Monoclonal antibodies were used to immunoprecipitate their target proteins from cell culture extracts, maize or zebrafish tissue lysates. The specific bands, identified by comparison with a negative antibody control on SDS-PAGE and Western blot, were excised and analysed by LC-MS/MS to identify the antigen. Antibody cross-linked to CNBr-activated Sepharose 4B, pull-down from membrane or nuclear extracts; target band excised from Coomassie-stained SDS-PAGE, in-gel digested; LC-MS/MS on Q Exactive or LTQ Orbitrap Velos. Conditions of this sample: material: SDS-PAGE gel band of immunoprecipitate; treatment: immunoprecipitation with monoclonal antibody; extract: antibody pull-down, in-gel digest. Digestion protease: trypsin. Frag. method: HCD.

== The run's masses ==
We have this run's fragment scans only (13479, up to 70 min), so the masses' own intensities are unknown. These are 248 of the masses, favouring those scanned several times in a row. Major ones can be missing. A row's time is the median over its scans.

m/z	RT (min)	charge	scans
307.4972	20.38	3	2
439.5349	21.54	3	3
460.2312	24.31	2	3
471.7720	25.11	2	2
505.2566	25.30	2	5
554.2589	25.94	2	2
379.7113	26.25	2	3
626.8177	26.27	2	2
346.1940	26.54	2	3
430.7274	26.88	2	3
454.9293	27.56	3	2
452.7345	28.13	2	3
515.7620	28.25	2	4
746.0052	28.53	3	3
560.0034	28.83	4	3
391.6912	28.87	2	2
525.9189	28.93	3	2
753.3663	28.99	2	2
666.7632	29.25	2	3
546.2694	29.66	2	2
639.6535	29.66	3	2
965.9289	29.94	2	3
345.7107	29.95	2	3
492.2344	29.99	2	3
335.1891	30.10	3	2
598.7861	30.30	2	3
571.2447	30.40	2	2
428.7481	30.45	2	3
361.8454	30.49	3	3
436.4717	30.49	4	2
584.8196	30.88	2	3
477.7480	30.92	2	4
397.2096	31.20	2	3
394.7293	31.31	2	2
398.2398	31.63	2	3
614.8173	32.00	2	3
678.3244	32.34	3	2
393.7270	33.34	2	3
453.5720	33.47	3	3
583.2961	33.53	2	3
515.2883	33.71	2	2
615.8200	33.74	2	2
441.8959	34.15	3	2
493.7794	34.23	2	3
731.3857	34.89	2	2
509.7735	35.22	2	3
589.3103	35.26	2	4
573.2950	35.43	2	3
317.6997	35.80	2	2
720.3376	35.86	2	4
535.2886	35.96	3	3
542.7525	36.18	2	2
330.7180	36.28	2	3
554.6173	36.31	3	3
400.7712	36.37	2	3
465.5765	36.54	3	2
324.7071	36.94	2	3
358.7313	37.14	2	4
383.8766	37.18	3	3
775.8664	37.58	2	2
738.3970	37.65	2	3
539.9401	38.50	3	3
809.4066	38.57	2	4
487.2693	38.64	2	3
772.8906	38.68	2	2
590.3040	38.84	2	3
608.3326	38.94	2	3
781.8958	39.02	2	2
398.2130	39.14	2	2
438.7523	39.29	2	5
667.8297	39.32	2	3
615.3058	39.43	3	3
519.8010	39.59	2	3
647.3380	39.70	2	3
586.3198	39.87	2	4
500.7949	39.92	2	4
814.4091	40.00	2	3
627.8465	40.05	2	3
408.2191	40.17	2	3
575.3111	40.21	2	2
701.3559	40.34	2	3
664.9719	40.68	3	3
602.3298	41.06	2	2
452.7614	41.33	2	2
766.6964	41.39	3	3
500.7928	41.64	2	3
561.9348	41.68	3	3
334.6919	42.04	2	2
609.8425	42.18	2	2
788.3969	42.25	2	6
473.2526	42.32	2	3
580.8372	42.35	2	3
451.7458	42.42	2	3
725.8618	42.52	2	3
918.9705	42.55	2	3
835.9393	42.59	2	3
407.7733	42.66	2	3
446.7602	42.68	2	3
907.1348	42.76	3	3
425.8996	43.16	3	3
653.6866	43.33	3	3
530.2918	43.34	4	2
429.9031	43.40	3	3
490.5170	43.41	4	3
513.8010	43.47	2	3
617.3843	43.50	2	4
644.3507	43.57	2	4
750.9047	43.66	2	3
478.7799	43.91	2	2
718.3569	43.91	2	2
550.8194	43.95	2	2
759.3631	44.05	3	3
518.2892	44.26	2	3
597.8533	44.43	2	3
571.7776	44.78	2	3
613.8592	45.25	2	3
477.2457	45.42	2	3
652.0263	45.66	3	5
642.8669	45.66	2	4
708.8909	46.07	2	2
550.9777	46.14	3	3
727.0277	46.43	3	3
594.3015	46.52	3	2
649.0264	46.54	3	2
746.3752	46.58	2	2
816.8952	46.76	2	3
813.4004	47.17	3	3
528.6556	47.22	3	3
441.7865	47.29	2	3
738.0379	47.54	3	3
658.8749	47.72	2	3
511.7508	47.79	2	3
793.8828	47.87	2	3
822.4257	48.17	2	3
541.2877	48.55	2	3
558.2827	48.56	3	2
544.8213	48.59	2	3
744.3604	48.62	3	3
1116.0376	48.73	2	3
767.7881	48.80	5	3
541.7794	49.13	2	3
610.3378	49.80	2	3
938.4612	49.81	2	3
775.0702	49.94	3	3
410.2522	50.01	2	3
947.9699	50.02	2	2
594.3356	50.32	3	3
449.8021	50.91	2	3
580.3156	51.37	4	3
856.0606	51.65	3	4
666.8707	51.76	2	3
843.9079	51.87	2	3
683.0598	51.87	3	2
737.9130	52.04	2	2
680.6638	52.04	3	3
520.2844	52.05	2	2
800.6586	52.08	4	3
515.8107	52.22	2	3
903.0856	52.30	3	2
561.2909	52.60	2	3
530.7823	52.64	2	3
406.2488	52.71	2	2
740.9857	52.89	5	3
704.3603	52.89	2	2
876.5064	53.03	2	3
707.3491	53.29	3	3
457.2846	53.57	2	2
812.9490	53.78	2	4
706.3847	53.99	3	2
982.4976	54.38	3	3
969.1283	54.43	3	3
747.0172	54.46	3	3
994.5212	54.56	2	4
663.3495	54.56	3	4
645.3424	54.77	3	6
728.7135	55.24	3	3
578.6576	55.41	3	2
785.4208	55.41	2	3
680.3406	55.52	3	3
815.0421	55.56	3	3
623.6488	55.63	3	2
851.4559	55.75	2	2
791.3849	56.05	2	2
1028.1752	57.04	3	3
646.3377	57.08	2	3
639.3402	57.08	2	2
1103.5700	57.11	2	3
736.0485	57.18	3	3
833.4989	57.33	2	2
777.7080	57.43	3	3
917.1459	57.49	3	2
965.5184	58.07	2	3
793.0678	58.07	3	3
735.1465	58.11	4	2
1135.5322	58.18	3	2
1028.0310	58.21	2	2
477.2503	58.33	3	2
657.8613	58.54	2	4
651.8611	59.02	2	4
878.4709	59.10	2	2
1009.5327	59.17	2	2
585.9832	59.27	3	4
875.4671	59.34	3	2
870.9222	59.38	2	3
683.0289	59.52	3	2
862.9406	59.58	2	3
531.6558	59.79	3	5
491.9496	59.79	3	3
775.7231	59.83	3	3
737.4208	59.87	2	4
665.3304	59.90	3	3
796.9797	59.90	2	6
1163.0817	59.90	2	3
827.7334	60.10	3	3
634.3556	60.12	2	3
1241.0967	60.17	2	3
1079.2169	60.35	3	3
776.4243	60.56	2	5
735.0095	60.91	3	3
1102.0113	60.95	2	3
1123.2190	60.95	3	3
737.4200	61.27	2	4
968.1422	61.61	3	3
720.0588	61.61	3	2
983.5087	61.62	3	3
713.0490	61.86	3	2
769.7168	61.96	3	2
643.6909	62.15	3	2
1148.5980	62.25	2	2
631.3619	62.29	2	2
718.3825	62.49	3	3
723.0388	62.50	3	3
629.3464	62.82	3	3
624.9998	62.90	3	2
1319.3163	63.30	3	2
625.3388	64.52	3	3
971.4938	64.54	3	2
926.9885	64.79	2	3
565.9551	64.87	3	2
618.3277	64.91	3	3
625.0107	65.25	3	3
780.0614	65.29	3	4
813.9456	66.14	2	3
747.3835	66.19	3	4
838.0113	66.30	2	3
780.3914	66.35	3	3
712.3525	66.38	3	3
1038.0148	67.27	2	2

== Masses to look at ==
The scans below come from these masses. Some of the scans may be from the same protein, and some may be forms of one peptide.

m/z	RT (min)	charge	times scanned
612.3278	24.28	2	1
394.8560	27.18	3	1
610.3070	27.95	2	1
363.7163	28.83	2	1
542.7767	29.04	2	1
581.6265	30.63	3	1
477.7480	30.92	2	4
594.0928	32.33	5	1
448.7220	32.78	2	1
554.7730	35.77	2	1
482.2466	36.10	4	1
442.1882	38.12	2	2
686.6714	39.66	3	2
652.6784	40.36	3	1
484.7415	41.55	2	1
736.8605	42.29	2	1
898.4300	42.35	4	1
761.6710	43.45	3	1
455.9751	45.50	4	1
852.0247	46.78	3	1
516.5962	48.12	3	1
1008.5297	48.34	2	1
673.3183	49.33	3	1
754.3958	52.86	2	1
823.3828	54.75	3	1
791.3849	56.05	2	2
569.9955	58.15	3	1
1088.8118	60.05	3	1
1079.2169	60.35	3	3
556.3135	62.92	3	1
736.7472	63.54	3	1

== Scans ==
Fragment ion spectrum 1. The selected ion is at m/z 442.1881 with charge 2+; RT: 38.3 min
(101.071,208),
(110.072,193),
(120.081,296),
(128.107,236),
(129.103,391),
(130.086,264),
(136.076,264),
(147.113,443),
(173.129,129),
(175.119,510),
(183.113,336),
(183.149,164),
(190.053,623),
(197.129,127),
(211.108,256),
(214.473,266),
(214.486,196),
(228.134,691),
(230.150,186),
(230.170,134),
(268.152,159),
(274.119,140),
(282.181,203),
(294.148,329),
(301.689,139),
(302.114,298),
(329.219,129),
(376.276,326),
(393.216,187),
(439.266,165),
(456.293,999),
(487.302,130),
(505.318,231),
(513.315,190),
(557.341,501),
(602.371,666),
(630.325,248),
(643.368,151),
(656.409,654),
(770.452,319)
Matched peaks: no ion series assigned
Interpretation: no confident match

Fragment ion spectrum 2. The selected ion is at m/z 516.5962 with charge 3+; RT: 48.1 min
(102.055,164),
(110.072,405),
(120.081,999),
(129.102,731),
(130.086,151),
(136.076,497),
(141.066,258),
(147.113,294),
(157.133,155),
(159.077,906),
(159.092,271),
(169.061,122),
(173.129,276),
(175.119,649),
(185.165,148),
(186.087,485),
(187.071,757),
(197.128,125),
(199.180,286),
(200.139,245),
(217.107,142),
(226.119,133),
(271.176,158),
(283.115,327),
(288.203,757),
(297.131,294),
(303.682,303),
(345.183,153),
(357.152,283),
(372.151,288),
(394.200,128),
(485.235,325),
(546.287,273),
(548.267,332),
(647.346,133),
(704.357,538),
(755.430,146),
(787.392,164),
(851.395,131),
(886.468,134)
Matched peaks:
y1: 147.113
y5: 548.267
y7: 704.357
y8: 851.395
b2: 187.071
b4: 372.151
b5: 485.235
y1-H2O: 129.102
y1-NH3: 130.086
y2-H2O: 200.139
y8-CH4SO: 787.392
y9-CH4SO: 886.468
b2-H2O: 169.061
a2: 159.077
imm(E): 102.055
Interpretation: DAANILVM[+15.9949]GVENSAK
Chance of being right: 0.99
Other possibilities: n/a

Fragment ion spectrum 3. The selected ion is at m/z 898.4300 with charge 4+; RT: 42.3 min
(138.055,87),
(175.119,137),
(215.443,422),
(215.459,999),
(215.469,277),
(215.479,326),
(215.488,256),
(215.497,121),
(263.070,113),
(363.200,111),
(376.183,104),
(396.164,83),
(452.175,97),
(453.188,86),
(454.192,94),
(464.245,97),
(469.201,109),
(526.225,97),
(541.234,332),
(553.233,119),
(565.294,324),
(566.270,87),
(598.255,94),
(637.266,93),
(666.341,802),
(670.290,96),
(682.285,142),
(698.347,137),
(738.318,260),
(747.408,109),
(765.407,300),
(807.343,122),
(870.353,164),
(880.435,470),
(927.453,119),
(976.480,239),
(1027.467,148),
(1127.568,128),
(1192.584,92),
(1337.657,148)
Matched peaks:
y1: 175.119
y3: 363.200
y4: 464.245
y5: 565.294
y6: 666.341
y7: 765.407
y8: 880.435
y9: 1027.467
b6: 698.347
b9: 927.453
b11: 1127.568
b18²⁺: 976.480
Interpretation: TERPVN[+0.9840]SAALSPNYDHVVLGGGQEAM[+15.9949]DVTTTSTR
Chance of being right: 0.85
Other possibilities: something else, probability 0.15

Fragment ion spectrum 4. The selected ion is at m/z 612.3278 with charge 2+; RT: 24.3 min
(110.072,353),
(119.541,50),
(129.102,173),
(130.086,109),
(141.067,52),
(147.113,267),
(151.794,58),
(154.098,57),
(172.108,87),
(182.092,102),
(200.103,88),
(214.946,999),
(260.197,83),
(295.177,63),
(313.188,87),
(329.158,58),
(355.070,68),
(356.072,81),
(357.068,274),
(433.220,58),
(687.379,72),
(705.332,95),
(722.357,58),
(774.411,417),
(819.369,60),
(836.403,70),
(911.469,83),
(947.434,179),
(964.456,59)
Matched peaks:
y1: 147.113
y2: 260.197
y6: 687.379
y7: 774.411
y8: 911.469
b2: 200.103
b3: 313.188
b7: 722.357
b8: 836.403
b9: 964.456
y1-H2O: 129.102
y1-NH3: 130.086
b2-H2O: 182.092
b3-H2O: 295.177
b4-NH3: 433.220
b7-NH3: 705.332
b8-NH3: 819.369
b9-NH3: 947.434
a2: 172.108
imm(H): 110.072
Interpretation: QALHSGQNQLK
Chance of being right: 0.99
Other possibilities: n/a

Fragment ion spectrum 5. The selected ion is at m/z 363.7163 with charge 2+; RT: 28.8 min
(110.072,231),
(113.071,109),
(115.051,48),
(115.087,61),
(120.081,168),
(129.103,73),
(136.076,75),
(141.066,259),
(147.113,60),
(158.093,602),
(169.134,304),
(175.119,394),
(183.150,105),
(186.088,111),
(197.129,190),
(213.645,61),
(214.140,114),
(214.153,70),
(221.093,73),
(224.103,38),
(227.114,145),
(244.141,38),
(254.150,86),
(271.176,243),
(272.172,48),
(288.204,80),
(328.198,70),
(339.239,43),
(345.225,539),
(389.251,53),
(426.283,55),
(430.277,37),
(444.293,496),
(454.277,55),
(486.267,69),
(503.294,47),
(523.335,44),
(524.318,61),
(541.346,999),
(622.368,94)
Matched peaks:
y1: 175.119
y2: 288.204
y3: 345.225
y4: 444.293
y5: 541.346
y5²⁺: 271.176
b2: 186.088
y3-NH3: 328.198
y4-H2O: 426.283
y4-NH3²⁺: 214.140
y5-NH3: 524.318
a2: 158.093
PV-CO internal: 169.134
PV internal: 197.129
PVG internal: 254.150
Interpretation: NAPVGIR
Chance of being right: 0.99
Other possibilities: n/a

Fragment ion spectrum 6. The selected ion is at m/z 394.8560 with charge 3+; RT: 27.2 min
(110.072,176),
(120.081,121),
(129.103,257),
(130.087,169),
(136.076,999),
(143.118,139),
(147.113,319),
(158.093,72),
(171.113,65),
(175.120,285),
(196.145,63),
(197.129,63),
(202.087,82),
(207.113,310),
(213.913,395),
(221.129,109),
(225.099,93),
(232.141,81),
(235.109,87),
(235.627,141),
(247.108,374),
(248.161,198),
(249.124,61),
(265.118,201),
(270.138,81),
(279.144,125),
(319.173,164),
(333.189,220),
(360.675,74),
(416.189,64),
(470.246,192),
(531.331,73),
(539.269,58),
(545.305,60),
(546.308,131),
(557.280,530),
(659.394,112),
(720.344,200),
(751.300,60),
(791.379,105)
Matched peaks:
y1: 175.120
y2: 232.141
y3: 333.189
y4: 470.246
y4²⁺: 235.627
y5: 557.280
y5²⁺: 279.144
y6: 720.344
y6²⁺: 360.675
y7: 791.379
y1-NH3: 158.093
y5-H2O: 539.269
y5-H2O²⁺: 270.138
a2: 265.118
VA-CO internal: 143.118
VA internal: 171.113
AY-CO internal: 207.113
SH internal: 225.099
AY internal: 235.109
imm(H): 110.072
imm(Y): 136.076
Interpretation: EYVAYSHTGR
Chance of being right: 0.99
Other possibilities: n/a

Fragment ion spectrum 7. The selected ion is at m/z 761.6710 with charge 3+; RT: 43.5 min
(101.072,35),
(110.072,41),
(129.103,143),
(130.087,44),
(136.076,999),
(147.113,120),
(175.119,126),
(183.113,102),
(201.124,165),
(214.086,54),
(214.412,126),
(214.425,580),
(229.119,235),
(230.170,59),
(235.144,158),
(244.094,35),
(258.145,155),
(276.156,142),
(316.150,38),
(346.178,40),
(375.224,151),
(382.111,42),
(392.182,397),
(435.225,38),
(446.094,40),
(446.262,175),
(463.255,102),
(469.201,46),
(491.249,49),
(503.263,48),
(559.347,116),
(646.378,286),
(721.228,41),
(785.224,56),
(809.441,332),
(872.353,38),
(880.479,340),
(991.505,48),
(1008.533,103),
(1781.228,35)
Matched peaks:
y1: 147.113
y2: 276.156
y3: 375.224
y4: 446.262
y5: 559.347
y6: 646.378
y7: 809.441
y8: 880.479
y9: 1008.533
b2: 229.119
b3: 392.182
b4: 491.249
b7: 872.353
y1-H2O: 129.103
y1-NH3: 130.087
y2-H2O: 258.145
y9-NH3: 991.505
a2: 201.124
a4: 463.255
NE internal: 244.094
SM[+15.9949]M[+15.9949] internal: 382.111
AYSL internal: 435.225
imm(Q): 101.072
imm(Y): 136.076
Interpretation: LDYVSM[+15.9949]M[+15.9949]C[+57.0215]NEQAYSLAVEK
Chance of being right: 0.99
Other possibilities: n/a

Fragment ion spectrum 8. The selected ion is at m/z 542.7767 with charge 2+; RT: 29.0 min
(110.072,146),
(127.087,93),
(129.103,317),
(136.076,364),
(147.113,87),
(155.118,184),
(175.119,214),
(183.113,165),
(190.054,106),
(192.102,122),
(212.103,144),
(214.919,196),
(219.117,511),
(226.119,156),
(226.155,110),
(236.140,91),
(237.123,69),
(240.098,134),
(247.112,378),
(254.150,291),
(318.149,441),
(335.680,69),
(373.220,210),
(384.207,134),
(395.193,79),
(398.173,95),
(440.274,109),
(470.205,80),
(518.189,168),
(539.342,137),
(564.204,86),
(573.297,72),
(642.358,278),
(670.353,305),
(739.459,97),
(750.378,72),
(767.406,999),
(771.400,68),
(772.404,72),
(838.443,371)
Matched peaks:
y1: 175.119
y3: 373.220
y5: 573.297
y6: 670.353
y6²⁺: 335.680
y7: 767.406
y7²⁺: 384.207
y8: 838.443
b2: 247.112
b3: 318.149
y7-NH3: 750.378
b2-CH4SO: 183.113
b3-CH4SO: 254.150
a2: 219.117
PPAE internal: 395.193
Interpretation: M[+15.9949]VAPPAEPTR
Chance of being right: 0.99
Other possibilities: n/a

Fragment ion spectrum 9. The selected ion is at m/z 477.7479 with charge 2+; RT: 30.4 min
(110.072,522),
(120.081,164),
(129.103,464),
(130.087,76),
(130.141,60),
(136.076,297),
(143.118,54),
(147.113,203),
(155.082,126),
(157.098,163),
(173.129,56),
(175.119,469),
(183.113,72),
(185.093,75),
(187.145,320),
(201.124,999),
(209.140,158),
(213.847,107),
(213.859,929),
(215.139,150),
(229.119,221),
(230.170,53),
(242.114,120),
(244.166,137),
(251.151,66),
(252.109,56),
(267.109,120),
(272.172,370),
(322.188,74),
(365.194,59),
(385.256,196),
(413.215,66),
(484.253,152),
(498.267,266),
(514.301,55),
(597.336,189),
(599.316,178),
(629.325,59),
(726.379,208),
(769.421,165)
Matched peaks:
y1: 147.113
y3: 413.215
y4: 484.253
y5: 597.336
y6: 726.379
b2: 229.119
y1-H2O: 129.103
y1-NH3: 130.087
a2: 201.124
LAH internal: 322.188
imm(H): 110.072
Interpretation: VEELAHEK
Chance of being right: 0.99
Other possibilities: n/a

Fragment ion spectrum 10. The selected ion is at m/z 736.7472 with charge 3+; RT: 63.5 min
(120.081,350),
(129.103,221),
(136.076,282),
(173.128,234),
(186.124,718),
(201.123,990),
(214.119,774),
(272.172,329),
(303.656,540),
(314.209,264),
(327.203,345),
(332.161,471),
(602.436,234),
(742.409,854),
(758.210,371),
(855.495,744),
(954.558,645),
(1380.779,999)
Matched peaks:
y2: 272.172
y6: 742.409
y7: 855.495
y8: 954.558
y12: 1380.779
b2: 214.119
b3: 327.203
a2: 186.124
APY internal: 332.161
imm(Y): 136.076
Interpretation: NVLAPYAVPSELVLVEEIPR
Chance of being right: 0.90
Other possibilities: n/a

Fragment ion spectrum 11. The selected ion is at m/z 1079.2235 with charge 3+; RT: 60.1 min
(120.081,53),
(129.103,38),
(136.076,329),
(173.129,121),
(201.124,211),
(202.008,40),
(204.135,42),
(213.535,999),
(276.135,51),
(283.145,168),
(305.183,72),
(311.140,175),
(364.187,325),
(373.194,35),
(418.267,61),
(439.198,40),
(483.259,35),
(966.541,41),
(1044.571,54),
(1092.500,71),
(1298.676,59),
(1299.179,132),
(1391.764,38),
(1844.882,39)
Matched peaks: no ion series assigned
Interpretation: unassigned

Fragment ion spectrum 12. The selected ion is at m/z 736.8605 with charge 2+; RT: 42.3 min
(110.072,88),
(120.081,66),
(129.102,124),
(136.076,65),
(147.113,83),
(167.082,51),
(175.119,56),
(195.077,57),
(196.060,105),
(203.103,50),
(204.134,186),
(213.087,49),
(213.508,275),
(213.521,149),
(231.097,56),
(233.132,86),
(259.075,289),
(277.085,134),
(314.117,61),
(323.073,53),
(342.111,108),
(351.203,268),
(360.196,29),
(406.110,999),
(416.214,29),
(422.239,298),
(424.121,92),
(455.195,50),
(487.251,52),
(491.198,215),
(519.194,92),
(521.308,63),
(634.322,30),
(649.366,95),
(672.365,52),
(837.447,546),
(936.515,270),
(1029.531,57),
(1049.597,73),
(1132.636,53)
Matched peaks:
y1: 147.113
y2: 204.134
y3: 351.203
y4: 422.239
y5: 521.308
y7: 649.366
y9: 837.447
y10: 936.515
y11: 1049.597
b2: 277.085
b3: 424.121
y1-H2O: 129.102
y12-CH4SO: 1132.636
b2-CH4SO: 213.087
b2-H2O: 259.075
b3-H2O: 406.110
b4-H2O: 519.194
M[+15.9949]LV internal: 360.196
imm(F): 120.081
Interpretation: EM[+15.9949]M[+15.9949]LVTSGAVAFGK
Chance of being right: 0.50
Other possibilities: EM[+15.9949]M[+15.9949]IVTSGAVAFGK, probability 0.50
I/L variants: identical fragment masses.

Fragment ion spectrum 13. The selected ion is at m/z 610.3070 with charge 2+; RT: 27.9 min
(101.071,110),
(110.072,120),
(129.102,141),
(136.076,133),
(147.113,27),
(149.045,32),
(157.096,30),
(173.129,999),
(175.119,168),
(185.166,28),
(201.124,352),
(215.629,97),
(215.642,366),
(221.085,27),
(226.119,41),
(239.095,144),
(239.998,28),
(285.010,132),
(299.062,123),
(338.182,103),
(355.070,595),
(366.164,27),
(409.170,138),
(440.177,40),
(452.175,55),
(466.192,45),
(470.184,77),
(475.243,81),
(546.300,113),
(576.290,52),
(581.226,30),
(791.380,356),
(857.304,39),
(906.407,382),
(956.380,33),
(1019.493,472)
Matched peaks:
y1: 175.119
y2: 338.182
y3: 475.243
y4: 576.290
y6: 791.380
y7: 906.407
y8: 1019.493
b2: 201.124
a2: 173.129
imm(Q): 101.071
imm(H): 110.072
imm(Y): 136.076
Interpretation: TVIDSQTHYR
Chance of being right: 0.99
Other possibilities: n/a

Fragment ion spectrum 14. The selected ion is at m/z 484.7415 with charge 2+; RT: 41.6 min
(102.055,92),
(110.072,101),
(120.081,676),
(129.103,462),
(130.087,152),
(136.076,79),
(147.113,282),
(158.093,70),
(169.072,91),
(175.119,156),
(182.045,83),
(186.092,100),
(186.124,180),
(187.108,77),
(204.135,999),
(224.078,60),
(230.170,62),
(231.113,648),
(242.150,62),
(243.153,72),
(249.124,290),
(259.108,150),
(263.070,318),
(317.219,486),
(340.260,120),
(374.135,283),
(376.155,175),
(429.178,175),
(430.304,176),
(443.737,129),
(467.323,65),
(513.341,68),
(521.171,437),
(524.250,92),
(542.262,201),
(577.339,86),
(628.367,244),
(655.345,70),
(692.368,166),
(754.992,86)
Matched peaks:
y1: 147.113
y2: 204.135
y3: 317.219
y4: 430.304
y5: 577.339
y6: 692.368
y1-H2O: 129.103
y1-NH3: 130.087
y2-H2O: 186.124
y2-NH3: 187.108
y5-CH4SO: 513.341
y6-CH4SO: 628.367
b2-H2O: 259.108
b3-H2O: 374.135
b4-H2O: 521.171
a1: 102.055
a2: 249.124
DM[+15.9949] internal: 263.070
DM[+15.9949]I internal: 376.155
imm(F): 120.081
Interpretation: EFDM[+15.9949]ILGK
Chance of being right: 0.99
Other possibilities: n/a

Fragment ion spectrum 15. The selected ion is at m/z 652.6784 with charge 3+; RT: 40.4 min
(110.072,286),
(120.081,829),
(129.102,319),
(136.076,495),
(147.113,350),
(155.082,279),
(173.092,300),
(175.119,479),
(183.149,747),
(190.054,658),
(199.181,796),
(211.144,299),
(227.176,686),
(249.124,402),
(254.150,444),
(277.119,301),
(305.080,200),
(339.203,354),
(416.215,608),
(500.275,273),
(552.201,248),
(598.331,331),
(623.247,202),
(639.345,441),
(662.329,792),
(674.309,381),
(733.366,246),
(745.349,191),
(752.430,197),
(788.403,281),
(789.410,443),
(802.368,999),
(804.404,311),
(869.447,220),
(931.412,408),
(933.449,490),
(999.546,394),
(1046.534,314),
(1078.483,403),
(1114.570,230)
Matched peaks:
y1: 175.119
y5: 662.329
y6: 733.366
y7: 804.404
y8: 933.449
y9: 1046.534
b2: 173.092
y5-CH4SO: 598.331
y8-CH4SO: 869.447
b2-H2O: 155.082
b3-H2O: 254.150
PLQ internal: 339.203
PLQSNV internal: 639.345
Interpretation: ATVPLQSNVIEAAPDM[+15.9949]KR
Chance of being right: 0.90
Other possibilities: n/a

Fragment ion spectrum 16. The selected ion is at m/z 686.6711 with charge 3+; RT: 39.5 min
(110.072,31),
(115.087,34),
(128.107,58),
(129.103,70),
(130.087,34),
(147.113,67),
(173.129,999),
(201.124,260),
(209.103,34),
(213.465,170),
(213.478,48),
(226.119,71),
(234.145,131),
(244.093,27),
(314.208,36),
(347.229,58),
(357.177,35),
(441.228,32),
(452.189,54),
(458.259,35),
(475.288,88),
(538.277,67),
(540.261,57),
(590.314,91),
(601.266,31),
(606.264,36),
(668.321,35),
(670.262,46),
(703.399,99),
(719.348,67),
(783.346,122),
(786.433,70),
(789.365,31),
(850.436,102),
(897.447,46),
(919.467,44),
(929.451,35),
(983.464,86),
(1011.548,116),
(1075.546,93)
Matched peaks:
y1: 147.113
y2: 234.145
y3: 347.229
y4: 475.288
y5: 590.314
y6: 703.399
y7: 850.436
y9: 1075.546
y9²⁺: 538.277
y16²⁺: 929.451
b2: 201.124
b3: 314.208
b9: 983.464
y1-H2O: 129.103
y1-NH3: 130.087
y4-NH3: 458.259
y7-CH4SO: 786.433
y9-CH4SO: 1011.548
y16-CH4SO²⁺: 897.447
b9-CH4SO: 919.467
a2: 173.129
HA internal: 209.103
PQ internal: 226.119
QD internal: 244.093
LDQ internal: 357.177
HAQD internal: 452.189
PQM[+15.9949]LD internal: 601.266
imm(H): 110.072
Interpretation: SILAM[+15.9949]HAQDPQM[+15.9949]LDQLSK
Chance of being right: 0.99
Other possibilities: n/a

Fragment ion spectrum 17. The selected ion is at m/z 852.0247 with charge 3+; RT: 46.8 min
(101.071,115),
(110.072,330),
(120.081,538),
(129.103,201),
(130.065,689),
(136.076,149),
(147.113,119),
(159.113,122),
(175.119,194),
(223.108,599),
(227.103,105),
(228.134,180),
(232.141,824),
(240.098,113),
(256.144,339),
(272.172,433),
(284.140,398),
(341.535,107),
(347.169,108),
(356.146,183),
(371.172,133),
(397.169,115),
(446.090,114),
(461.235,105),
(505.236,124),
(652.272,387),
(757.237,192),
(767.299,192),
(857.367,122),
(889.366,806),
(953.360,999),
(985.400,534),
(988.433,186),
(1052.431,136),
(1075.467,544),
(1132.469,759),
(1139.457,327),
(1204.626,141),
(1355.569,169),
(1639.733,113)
Matched peaks:
y1: 175.119
y2: 232.141
y3: 347.169
y5: 505.236
y6: 652.272
y7: 767.299
y9: 953.360
y10: 1052.431
y11: 1139.457
b9: 985.400
b10: 1132.469
y9-CH4SO: 889.366
y10-CH4SO: 988.433
y11-CH4SO: 1075.467
a2: 223.108
PW-CO internal: 256.144
PW internal: 284.140
PWS internal: 371.172
imm(Q): 101.071
imm(H): 110.072
imm(F): 120.081
imm(Y): 136.076
Interpretation: SYQAEHGPDFPWSVGEDM[+15.9949]SADGR
Chance of being right: 0.99
Other possibilities: n/a

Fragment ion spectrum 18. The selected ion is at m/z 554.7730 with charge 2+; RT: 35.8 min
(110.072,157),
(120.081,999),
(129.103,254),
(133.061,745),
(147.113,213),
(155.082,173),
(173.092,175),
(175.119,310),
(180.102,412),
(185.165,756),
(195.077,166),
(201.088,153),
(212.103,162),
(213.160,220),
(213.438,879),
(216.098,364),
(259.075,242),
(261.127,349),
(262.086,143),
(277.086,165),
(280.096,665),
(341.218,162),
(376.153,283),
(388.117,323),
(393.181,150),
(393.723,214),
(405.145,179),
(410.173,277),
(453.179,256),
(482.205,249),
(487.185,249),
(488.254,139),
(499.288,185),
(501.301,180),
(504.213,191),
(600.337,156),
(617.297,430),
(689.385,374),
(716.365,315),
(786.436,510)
Matched peaks:
y1: 133.061
y2: 280.096
y3: 393.181
b2: 213.160
b3: 341.218
b4: 488.254
b5: 617.297
b6: 716.365
y2-CH4SO: 216.098
y2-H2O: 262.086
y3-NH3: 376.153
a2: 185.165
QM[+15.9949]E internal: 405.145
VQM[+15.9949]E internal: 504.213
Interpretation: LVQM[+15.9949]EVLM[+15.9949]N
Chance of being right: 0.99
Other possibilities: n/a

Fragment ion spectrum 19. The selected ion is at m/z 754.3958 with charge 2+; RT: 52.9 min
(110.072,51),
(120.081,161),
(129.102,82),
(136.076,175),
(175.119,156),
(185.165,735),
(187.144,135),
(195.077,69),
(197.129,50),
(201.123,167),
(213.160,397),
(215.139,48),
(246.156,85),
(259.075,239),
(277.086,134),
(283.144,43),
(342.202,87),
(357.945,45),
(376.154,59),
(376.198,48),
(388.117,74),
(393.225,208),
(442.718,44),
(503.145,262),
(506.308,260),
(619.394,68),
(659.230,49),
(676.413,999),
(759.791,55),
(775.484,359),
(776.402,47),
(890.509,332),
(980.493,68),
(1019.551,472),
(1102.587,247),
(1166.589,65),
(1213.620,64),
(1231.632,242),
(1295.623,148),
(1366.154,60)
Matched peaks:
y1: 175.119
y2: 246.156
y3: 393.225
y4: 506.308
y5: 619.394
y6: 676.413
y7: 775.484
y8: 890.509
y9: 1019.551
y10: 1166.589
y11: 1295.623
b2: 213.160
b3: 342.202
y3-NH3: 376.198
y10-CH4SO: 1102.587
y11-CH4SO: 1231.632
a2: 185.165
EM[+15.9949]-H2O internal: 259.075
EM[+15.9949] internal: 277.086
VEM[+15.9949] internal: 376.154
imm(F): 120.081
Interpretation: IVEM[+15.9949]EDVGLLFAR
Chance of being right: 0.99
Other possibilities: n/a

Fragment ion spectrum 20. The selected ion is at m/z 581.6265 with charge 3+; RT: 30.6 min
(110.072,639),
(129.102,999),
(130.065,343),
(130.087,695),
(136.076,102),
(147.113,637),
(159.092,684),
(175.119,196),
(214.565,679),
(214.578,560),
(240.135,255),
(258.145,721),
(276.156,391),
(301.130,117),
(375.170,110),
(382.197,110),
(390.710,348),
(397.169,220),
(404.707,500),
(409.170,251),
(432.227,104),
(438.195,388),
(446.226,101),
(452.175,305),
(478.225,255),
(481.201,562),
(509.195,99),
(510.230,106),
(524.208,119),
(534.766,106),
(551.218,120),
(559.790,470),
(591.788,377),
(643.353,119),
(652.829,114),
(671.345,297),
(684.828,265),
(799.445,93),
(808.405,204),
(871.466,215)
Matched peaks:
y1: 147.113
y2: 276.156
b5: 671.345
b6: 808.405
b6²⁺: 404.707
b7²⁺: 478.225
b8²⁺: 534.766
b9²⁺: 591.788
b10²⁺: 684.828
y1-H2O: 129.102
y1-NH3: 130.087
y2-H2O: 258.145
y7-CH4SO: 871.466
a5: 643.353
NW internal: 301.130
M[+15.9949]IN internal: 375.170
EQEH internal: 524.208
imm(H): 110.072
imm(W): 159.092
Interpretation: RKEQEHM[+15.9949]INWVEK
Chance of being right: 0.99
Other possibilities: n/a

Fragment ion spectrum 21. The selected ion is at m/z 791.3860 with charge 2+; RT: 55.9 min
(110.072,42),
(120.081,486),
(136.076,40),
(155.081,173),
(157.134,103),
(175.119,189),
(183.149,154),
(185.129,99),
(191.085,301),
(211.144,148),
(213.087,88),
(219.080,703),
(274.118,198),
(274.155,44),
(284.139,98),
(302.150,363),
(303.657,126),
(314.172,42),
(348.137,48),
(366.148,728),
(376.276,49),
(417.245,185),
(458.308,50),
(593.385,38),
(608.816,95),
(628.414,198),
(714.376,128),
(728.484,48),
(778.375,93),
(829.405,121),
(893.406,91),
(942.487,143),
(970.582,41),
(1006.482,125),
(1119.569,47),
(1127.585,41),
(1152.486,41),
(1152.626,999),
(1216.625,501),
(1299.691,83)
Matched peaks:
y1: 175.119
y3: 417.245
y6: 778.375
y7: 893.406
y8: 1006.482
y9: 1119.569
y10: 1216.625
y10²⁺: 608.816
b2: 219.080
b3: 366.148
y6-CH4SO: 714.376
y7-CH4SO: 829.405
y8-CH4SO: 942.487
y10-CH4SO: 1152.626
y11-CH4SO: 1299.691
b2-CH4SO: 155.081
b3-CH4SO: 302.150
b3-H2O: 348.137
a2: 191.085
PL-CO internal: 183.149
PL internal: 211.144
imm(F): 120.081
Interpretation: M[+15.9949]AFPLLDM[+15.9949]VDLER
Chance of being right: 0.99
Other possibilities: n/a

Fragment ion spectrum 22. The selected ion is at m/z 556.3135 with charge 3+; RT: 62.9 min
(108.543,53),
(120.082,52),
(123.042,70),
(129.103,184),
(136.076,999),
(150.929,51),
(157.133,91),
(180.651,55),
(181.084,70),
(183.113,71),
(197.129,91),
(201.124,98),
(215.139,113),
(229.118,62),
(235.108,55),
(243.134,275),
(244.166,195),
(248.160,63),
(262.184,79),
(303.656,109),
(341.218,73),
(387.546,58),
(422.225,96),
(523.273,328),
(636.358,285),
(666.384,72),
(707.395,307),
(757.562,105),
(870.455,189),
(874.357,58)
Matched peaks:
y2: 248.160
y4: 422.225
y5: 523.273
y6: 636.358
y7: 707.395
y8: 870.455
b3: 341.218
y1-H2O: 129.103
b6-H2O: 666.384
TL-H2O internal: 197.129
TL internal: 215.139
YA internal: 235.108
LE internal: 243.134
imm(Y): 136.076
Interpretation: QLVLETLYALTSSTK
Chance of being right: 0.99
Other possibilities: n/a

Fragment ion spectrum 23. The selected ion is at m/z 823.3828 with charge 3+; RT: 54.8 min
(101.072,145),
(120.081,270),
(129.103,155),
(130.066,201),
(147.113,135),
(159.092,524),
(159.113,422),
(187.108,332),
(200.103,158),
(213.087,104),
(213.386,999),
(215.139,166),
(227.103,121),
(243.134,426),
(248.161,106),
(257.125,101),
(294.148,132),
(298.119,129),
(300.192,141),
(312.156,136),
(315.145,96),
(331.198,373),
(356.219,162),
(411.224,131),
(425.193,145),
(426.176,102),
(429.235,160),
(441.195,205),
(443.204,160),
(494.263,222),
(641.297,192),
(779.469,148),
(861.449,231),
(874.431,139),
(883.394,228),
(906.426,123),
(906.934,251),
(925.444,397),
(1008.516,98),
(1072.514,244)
Matched peaks:
y1: 147.113
y3: 331.198
y4: 494.263
y5: 641.297
y9: 925.444
y10: 1072.514
b2: 315.145
b3: 443.204
b7: 883.394
y1-H2O: 129.103
y9-CH4SO: 861.449
y10-CH4SO: 1008.516
b2-NH3: 298.119
b3-H2O: 425.193
b3-NH3: 426.176
a1: 101.072
PDV internal: 312.156
PDVE internal: 441.195
imm(F): 120.081
imm(W): 159.092
Interpretation: QWQPDVEWAQQFGGAVM[+15.9949]YPSK
Chance of being right: 0.90
Other possibilities: n/a

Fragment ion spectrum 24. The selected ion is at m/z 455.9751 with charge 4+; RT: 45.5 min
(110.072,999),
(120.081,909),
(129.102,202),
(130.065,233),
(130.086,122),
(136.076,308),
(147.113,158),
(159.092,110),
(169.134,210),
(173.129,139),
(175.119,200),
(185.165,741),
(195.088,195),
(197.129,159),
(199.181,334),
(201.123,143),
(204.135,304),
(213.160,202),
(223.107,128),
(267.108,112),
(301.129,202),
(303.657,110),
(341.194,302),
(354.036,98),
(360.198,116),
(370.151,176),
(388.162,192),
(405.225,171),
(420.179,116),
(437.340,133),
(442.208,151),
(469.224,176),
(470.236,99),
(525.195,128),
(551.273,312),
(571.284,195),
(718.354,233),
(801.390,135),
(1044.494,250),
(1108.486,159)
Matched peaks:
y1: 147.113
y2: 204.135
y3: 341.194
y4: 470.236
y5: 571.284
y6: 718.354
y9: 1108.486
b2: 213.160
y1-H2O: 129.102
y1-NH3: 130.086
y7-CH4SO: 801.390
y9-CH4SO: 1044.494
a2: 185.165
LS-CO internal: 173.129
HG internal: 195.088
LS internal: 201.123
EH internal: 267.108
YH internal: 301.129
SYH-H2O internal: 370.151
SYH internal: 388.162
imm(H): 110.072
imm(F): 120.081
imm(Y): 136.076
imm(W): 159.092
Interpretation: VLLSYHGWM[+15.9949]FTEHGK
Chance of being right: 0.99
Other possibilities: n/a

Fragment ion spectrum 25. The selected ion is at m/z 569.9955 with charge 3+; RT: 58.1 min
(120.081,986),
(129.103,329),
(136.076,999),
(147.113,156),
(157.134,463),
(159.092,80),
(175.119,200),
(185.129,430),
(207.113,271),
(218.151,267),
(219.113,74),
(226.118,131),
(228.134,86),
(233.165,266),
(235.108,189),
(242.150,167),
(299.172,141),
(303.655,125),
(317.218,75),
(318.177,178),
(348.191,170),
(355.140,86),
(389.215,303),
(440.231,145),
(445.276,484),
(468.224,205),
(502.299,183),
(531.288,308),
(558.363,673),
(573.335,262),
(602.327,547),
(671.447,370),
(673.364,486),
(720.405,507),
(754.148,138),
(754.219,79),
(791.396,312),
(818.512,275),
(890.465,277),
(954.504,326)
Matched peaks:
y1: 147.113
y2: 218.151
y3: 317.218
y5: 445.276
y6: 558.363
y7: 671.447
y8: 818.512
b7: 791.396
b8: 890.465
y1-H2O: 129.103
GAV internal: 228.134
IGA internal: 242.150
GAVA internal: 299.172
imm(F): 120.081
Interpretation: M[+15.9949]KLSSLDVFIIGAVAK
Chance of being right: 0.99
Other possibilities: n/a

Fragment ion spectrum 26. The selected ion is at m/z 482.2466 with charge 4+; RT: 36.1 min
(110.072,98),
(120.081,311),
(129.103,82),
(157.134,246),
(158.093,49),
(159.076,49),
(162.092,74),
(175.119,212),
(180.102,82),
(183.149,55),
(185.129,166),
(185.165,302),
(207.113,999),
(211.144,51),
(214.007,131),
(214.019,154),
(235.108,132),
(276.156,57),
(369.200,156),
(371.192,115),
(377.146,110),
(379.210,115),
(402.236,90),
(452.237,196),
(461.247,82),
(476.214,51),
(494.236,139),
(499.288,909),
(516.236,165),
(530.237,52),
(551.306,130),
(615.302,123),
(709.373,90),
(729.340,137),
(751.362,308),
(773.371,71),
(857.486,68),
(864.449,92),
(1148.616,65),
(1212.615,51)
Matched peaks:
y1: 175.119
y3: 369.200
y4: 516.236
y5: 615.302
y7: 773.371
y11: 1212.615
b2: 185.129
y1-NH3: 158.093
y4-CH4SO: 452.237
y5-CH4SO: 551.306
y7-CH4SO: 709.373
y11-CH4SO: 1148.616
a2: 157.134
imm(H): 110.072
imm(F): 120.081
Interpretation: LATGFSHPLTQSAVM[+15.9949]GHR
Chance of being right: 0.90
Other possibilities: n/a

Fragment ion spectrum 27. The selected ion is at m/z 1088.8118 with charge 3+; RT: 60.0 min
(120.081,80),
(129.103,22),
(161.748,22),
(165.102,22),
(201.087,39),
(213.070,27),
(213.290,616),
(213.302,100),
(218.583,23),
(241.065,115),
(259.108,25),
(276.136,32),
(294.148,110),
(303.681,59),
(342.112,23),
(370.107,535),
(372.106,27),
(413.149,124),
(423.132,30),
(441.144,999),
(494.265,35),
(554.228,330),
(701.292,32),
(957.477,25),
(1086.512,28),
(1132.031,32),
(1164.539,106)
Matched peaks: no ion series assigned
Interpretation: unknown

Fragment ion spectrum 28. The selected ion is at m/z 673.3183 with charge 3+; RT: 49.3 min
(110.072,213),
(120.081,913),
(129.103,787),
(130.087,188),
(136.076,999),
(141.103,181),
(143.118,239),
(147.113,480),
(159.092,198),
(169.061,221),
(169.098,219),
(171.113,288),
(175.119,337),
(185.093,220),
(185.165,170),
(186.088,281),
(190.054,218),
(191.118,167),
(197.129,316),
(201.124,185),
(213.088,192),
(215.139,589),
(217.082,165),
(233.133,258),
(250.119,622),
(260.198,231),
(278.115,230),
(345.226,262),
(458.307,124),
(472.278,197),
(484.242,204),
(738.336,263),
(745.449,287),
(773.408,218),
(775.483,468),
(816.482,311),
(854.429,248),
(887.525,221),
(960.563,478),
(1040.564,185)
Matched peaks:
y1: 147.113
y6: 738.336
b2: 171.113
y1-H2O: 129.103
y1-NH3: 130.087
a2: 143.118
imm(F): 120.081
imm(Y): 136.076
Interpretation: VAEDYVSVAAFQVM[+15.9949]TEDK
Chance of being right: 0.60
Other possibilities: something else, probability 0.40

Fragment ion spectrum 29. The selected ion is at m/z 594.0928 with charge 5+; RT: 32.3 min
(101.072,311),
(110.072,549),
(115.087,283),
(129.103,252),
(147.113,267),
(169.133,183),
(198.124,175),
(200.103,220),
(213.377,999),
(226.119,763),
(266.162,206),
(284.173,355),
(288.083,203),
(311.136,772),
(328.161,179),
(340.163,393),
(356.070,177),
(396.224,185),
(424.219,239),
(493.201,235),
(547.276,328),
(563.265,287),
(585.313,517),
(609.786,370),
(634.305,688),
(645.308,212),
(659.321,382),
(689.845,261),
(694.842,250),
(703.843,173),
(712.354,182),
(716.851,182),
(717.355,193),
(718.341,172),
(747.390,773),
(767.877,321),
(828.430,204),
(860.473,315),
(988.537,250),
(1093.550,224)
Matched peaks:
y1: 147.113
y2: 284.173
y9: 1093.550
y9²⁺: 547.276
y12²⁺: 716.851
b14²⁺: 703.843
b15²⁺: 767.877
y1-H2O: 129.103
y2-H2O: 266.162
b6-H2O: 634.305
b13-H2O²⁺: 659.321
b14-H2O²⁺: 694.842
a2: 169.133
PQN internal: 340.163
imm(Q): 101.072
imm(H): 110.072
y12²⁺ isotope: 717.355
Interpretation: VPGNFHVSTHSATAQPQNPDM[+15.9949]THVIHK
Chance of being right: 0.60
Other possibilities: something else, probability 0.40
Probable second peptide in the scan: QAQILASEAEK [z=2] - b2 200.103, b3 328.161, y5 563.265, y7 747.390, y8 860.473, y9 988.537

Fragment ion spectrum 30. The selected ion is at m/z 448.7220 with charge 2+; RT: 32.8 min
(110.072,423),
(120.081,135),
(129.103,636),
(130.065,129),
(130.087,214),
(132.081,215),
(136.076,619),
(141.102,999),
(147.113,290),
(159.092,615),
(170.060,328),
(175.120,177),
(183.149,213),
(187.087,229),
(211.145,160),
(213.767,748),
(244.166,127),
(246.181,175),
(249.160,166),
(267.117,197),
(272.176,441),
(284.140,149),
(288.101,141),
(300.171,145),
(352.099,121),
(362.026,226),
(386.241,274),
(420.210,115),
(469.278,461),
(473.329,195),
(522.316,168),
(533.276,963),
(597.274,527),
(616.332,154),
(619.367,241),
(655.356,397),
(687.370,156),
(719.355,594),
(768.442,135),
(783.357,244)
Matched peaks:
y1: 147.113
y2: 246.181
y5: 597.274
y6: 783.357
b2: 300.171
y1-H2O: 129.103
y1-NH3: 130.087
y4-CH4SO: 386.241
y5-CH4SO: 533.276
y6-CH4SO: 719.355
a2: 272.176
M[+15.9949]GM[+15.9949] internal: 352.099
imm(W): 159.092
Interpretation: IWM[+15.9949]GM[+15.9949]VK
Chance of being right: 0.98
Other possibilities: n/a

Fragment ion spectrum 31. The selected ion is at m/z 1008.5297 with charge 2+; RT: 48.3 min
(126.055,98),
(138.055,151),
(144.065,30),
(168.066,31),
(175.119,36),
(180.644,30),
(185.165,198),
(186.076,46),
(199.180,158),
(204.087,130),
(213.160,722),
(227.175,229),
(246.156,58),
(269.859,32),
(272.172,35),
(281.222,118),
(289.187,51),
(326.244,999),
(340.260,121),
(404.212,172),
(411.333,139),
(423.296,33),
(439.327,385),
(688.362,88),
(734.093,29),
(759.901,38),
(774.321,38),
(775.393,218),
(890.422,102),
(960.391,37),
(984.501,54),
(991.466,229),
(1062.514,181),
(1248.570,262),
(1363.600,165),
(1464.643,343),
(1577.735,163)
Matched peaks:
y3: 289.187
y4: 404.212
y7: 688.362
y8: 775.393
y9: 890.422
y10: 991.466
y11: 1062.514
y13: 1248.570
y14: 1363.600
y15: 1464.643
y16: 1577.735
b2: 213.160
b3: 326.244
b4: 439.327
a2: 185.165
a4: 411.333
LI-CO internal: 199.180
LI internal: 227.175
LII internal: 340.260
Interpretation: VLIIITDGEATDSGNIDAAK
Chance of being right: 0.99
Other possibilities: n/a

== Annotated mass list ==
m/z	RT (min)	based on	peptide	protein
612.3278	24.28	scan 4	QALHSGQNQLK	ALDH18A1
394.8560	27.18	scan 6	EYVAYSHTGR	ERGIC1
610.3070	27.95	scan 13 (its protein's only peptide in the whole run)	TVIDSQTHYR	TMED3 (rests on one peptide)
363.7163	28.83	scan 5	NAPVGIR	TIMM17B
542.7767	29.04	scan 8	M[+15.9949]VAPPAEPTR	LDB1 (or a close relative)
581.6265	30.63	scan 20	RKEQEHM[+15.9949]INWVEK	ATP5PB
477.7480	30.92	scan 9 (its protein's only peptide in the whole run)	VEELAHEK	neff1 (rests on one peptide)
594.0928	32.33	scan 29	VPGNFHVSTHSATAQPQNPDM[+15.9949]THVIHK (uncertain)	ERGIC1, if the peptide is right
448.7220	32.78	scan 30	IWM[+15.9949]GM[+15.9949]VK	CPT1A
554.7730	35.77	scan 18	LVQM[+15.9949]EVLM[+15.9949]N	NUP93 (or a close relative)
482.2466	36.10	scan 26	LATGFSHPLTQSAVM[+15.9949]GHR	CYBC1
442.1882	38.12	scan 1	unlabelled	-
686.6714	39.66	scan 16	SILAM[+15.9949]HAQDPQM[+15.9949]LDQLSK	LDB1 (or a close relative)
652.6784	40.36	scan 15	ATVPLQSNVIEAAPDM[+15.9949]KR	DNAJC13
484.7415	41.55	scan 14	EFDM[+15.9949]ILGK	NUP93
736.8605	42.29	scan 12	EM[+15.9949]M[+15.9949]LVTSGAVAFGK (I or L uncertain)	ALDH18A1
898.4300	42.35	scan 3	TERPVN[+0.9840]SAALSPNYDHVVLGGGQEAM[+15.9949]DVTTTSTR	EIF3I
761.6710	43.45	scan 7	LDYVSM[+15.9949]M[+15.9949]C[+57.0215]NEQAYSLAVEK	NDUFS2
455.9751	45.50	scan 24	VLLSYHGWM[+15.9949]FTEHGK	CPT1A
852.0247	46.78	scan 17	SYQAEHGPDFPWSVGEDM[+15.9949]SADGR	ABHD16A
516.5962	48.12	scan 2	DAANILVM[+15.9949]GVENSAK	RMND1
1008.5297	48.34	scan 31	VLIIITDGEATDSGNIDAAK	ITGAL
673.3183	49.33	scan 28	VAEDYVSVAAFQVM[+15.9949]TEDK (uncertain)	RAB24, if the peptide is right
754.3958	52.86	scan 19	IVEM[+15.9949]EDVGLLFAR	SLC1A5
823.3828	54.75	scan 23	QWQPDVEWAQQFGGAVM[+15.9949]YPSK	NDUFS2
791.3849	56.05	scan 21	M[+15.9949]AFPLLDM[+15.9949]VDLER	HDHD5
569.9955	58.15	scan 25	M[+15.9949]KLSSLDVFIIGAVAK	SLC25A17
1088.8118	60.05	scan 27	unlabelled	-
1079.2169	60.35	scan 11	unlabelled	-
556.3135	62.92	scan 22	QLVLETLYALTSSTK	DNAJC13
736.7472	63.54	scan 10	NVLAPYAVPSELVLVEEIPR	ACSF3

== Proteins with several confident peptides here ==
- Scans 4 and 12: 2 peptides of Delta-1-pyrroline-5-carboxylate synthase (ALDH18A1, P54886, Homo sapiens). These scans cover residues 111-124 and 139-149 of its 795 residues.
- Scans 7 and 23: 2 peptides of NADH dehydrogenase [ubiquinone] iron-sulfur protein 2, mitochondrial (NDUFS2, O75306, Homo sapiens). These scans cover residues 36-56 and 139-157 of its 463 residues.
- Scans 8 and 16: 2 peptides of LIM domain-binding protein 1 (LDB1, Q86U70, Homo sapiens). These scans cover residues 211-228 and 281-290 of its 411 residues. Each could also come from a close relative.
- Scans 14 and 18: 2 peptides of Nuclear pore complex protein Nup93 (NUP93, Q8N1F7, Homo sapiens). These scans cover residues 579-586 and 811-819 of its 819 residues. 1 of the peptides could also come from a close relative.
- Scans 15 and 22: 2 peptides of DnaJ homolog subfamily C member 13 (DNAJC13, O75165, Homo sapiens). These scans cover residues 953-970 and 1831-1845 of its 2243 residues.
- Scans 24 and 30: 2 peptides of Carnitine O-palmitoyltransferase 1, liver isoform (CPT1A, P50416, Homo sapiens). These scans cover residues 128-142 and 149-155 of its 773 residues.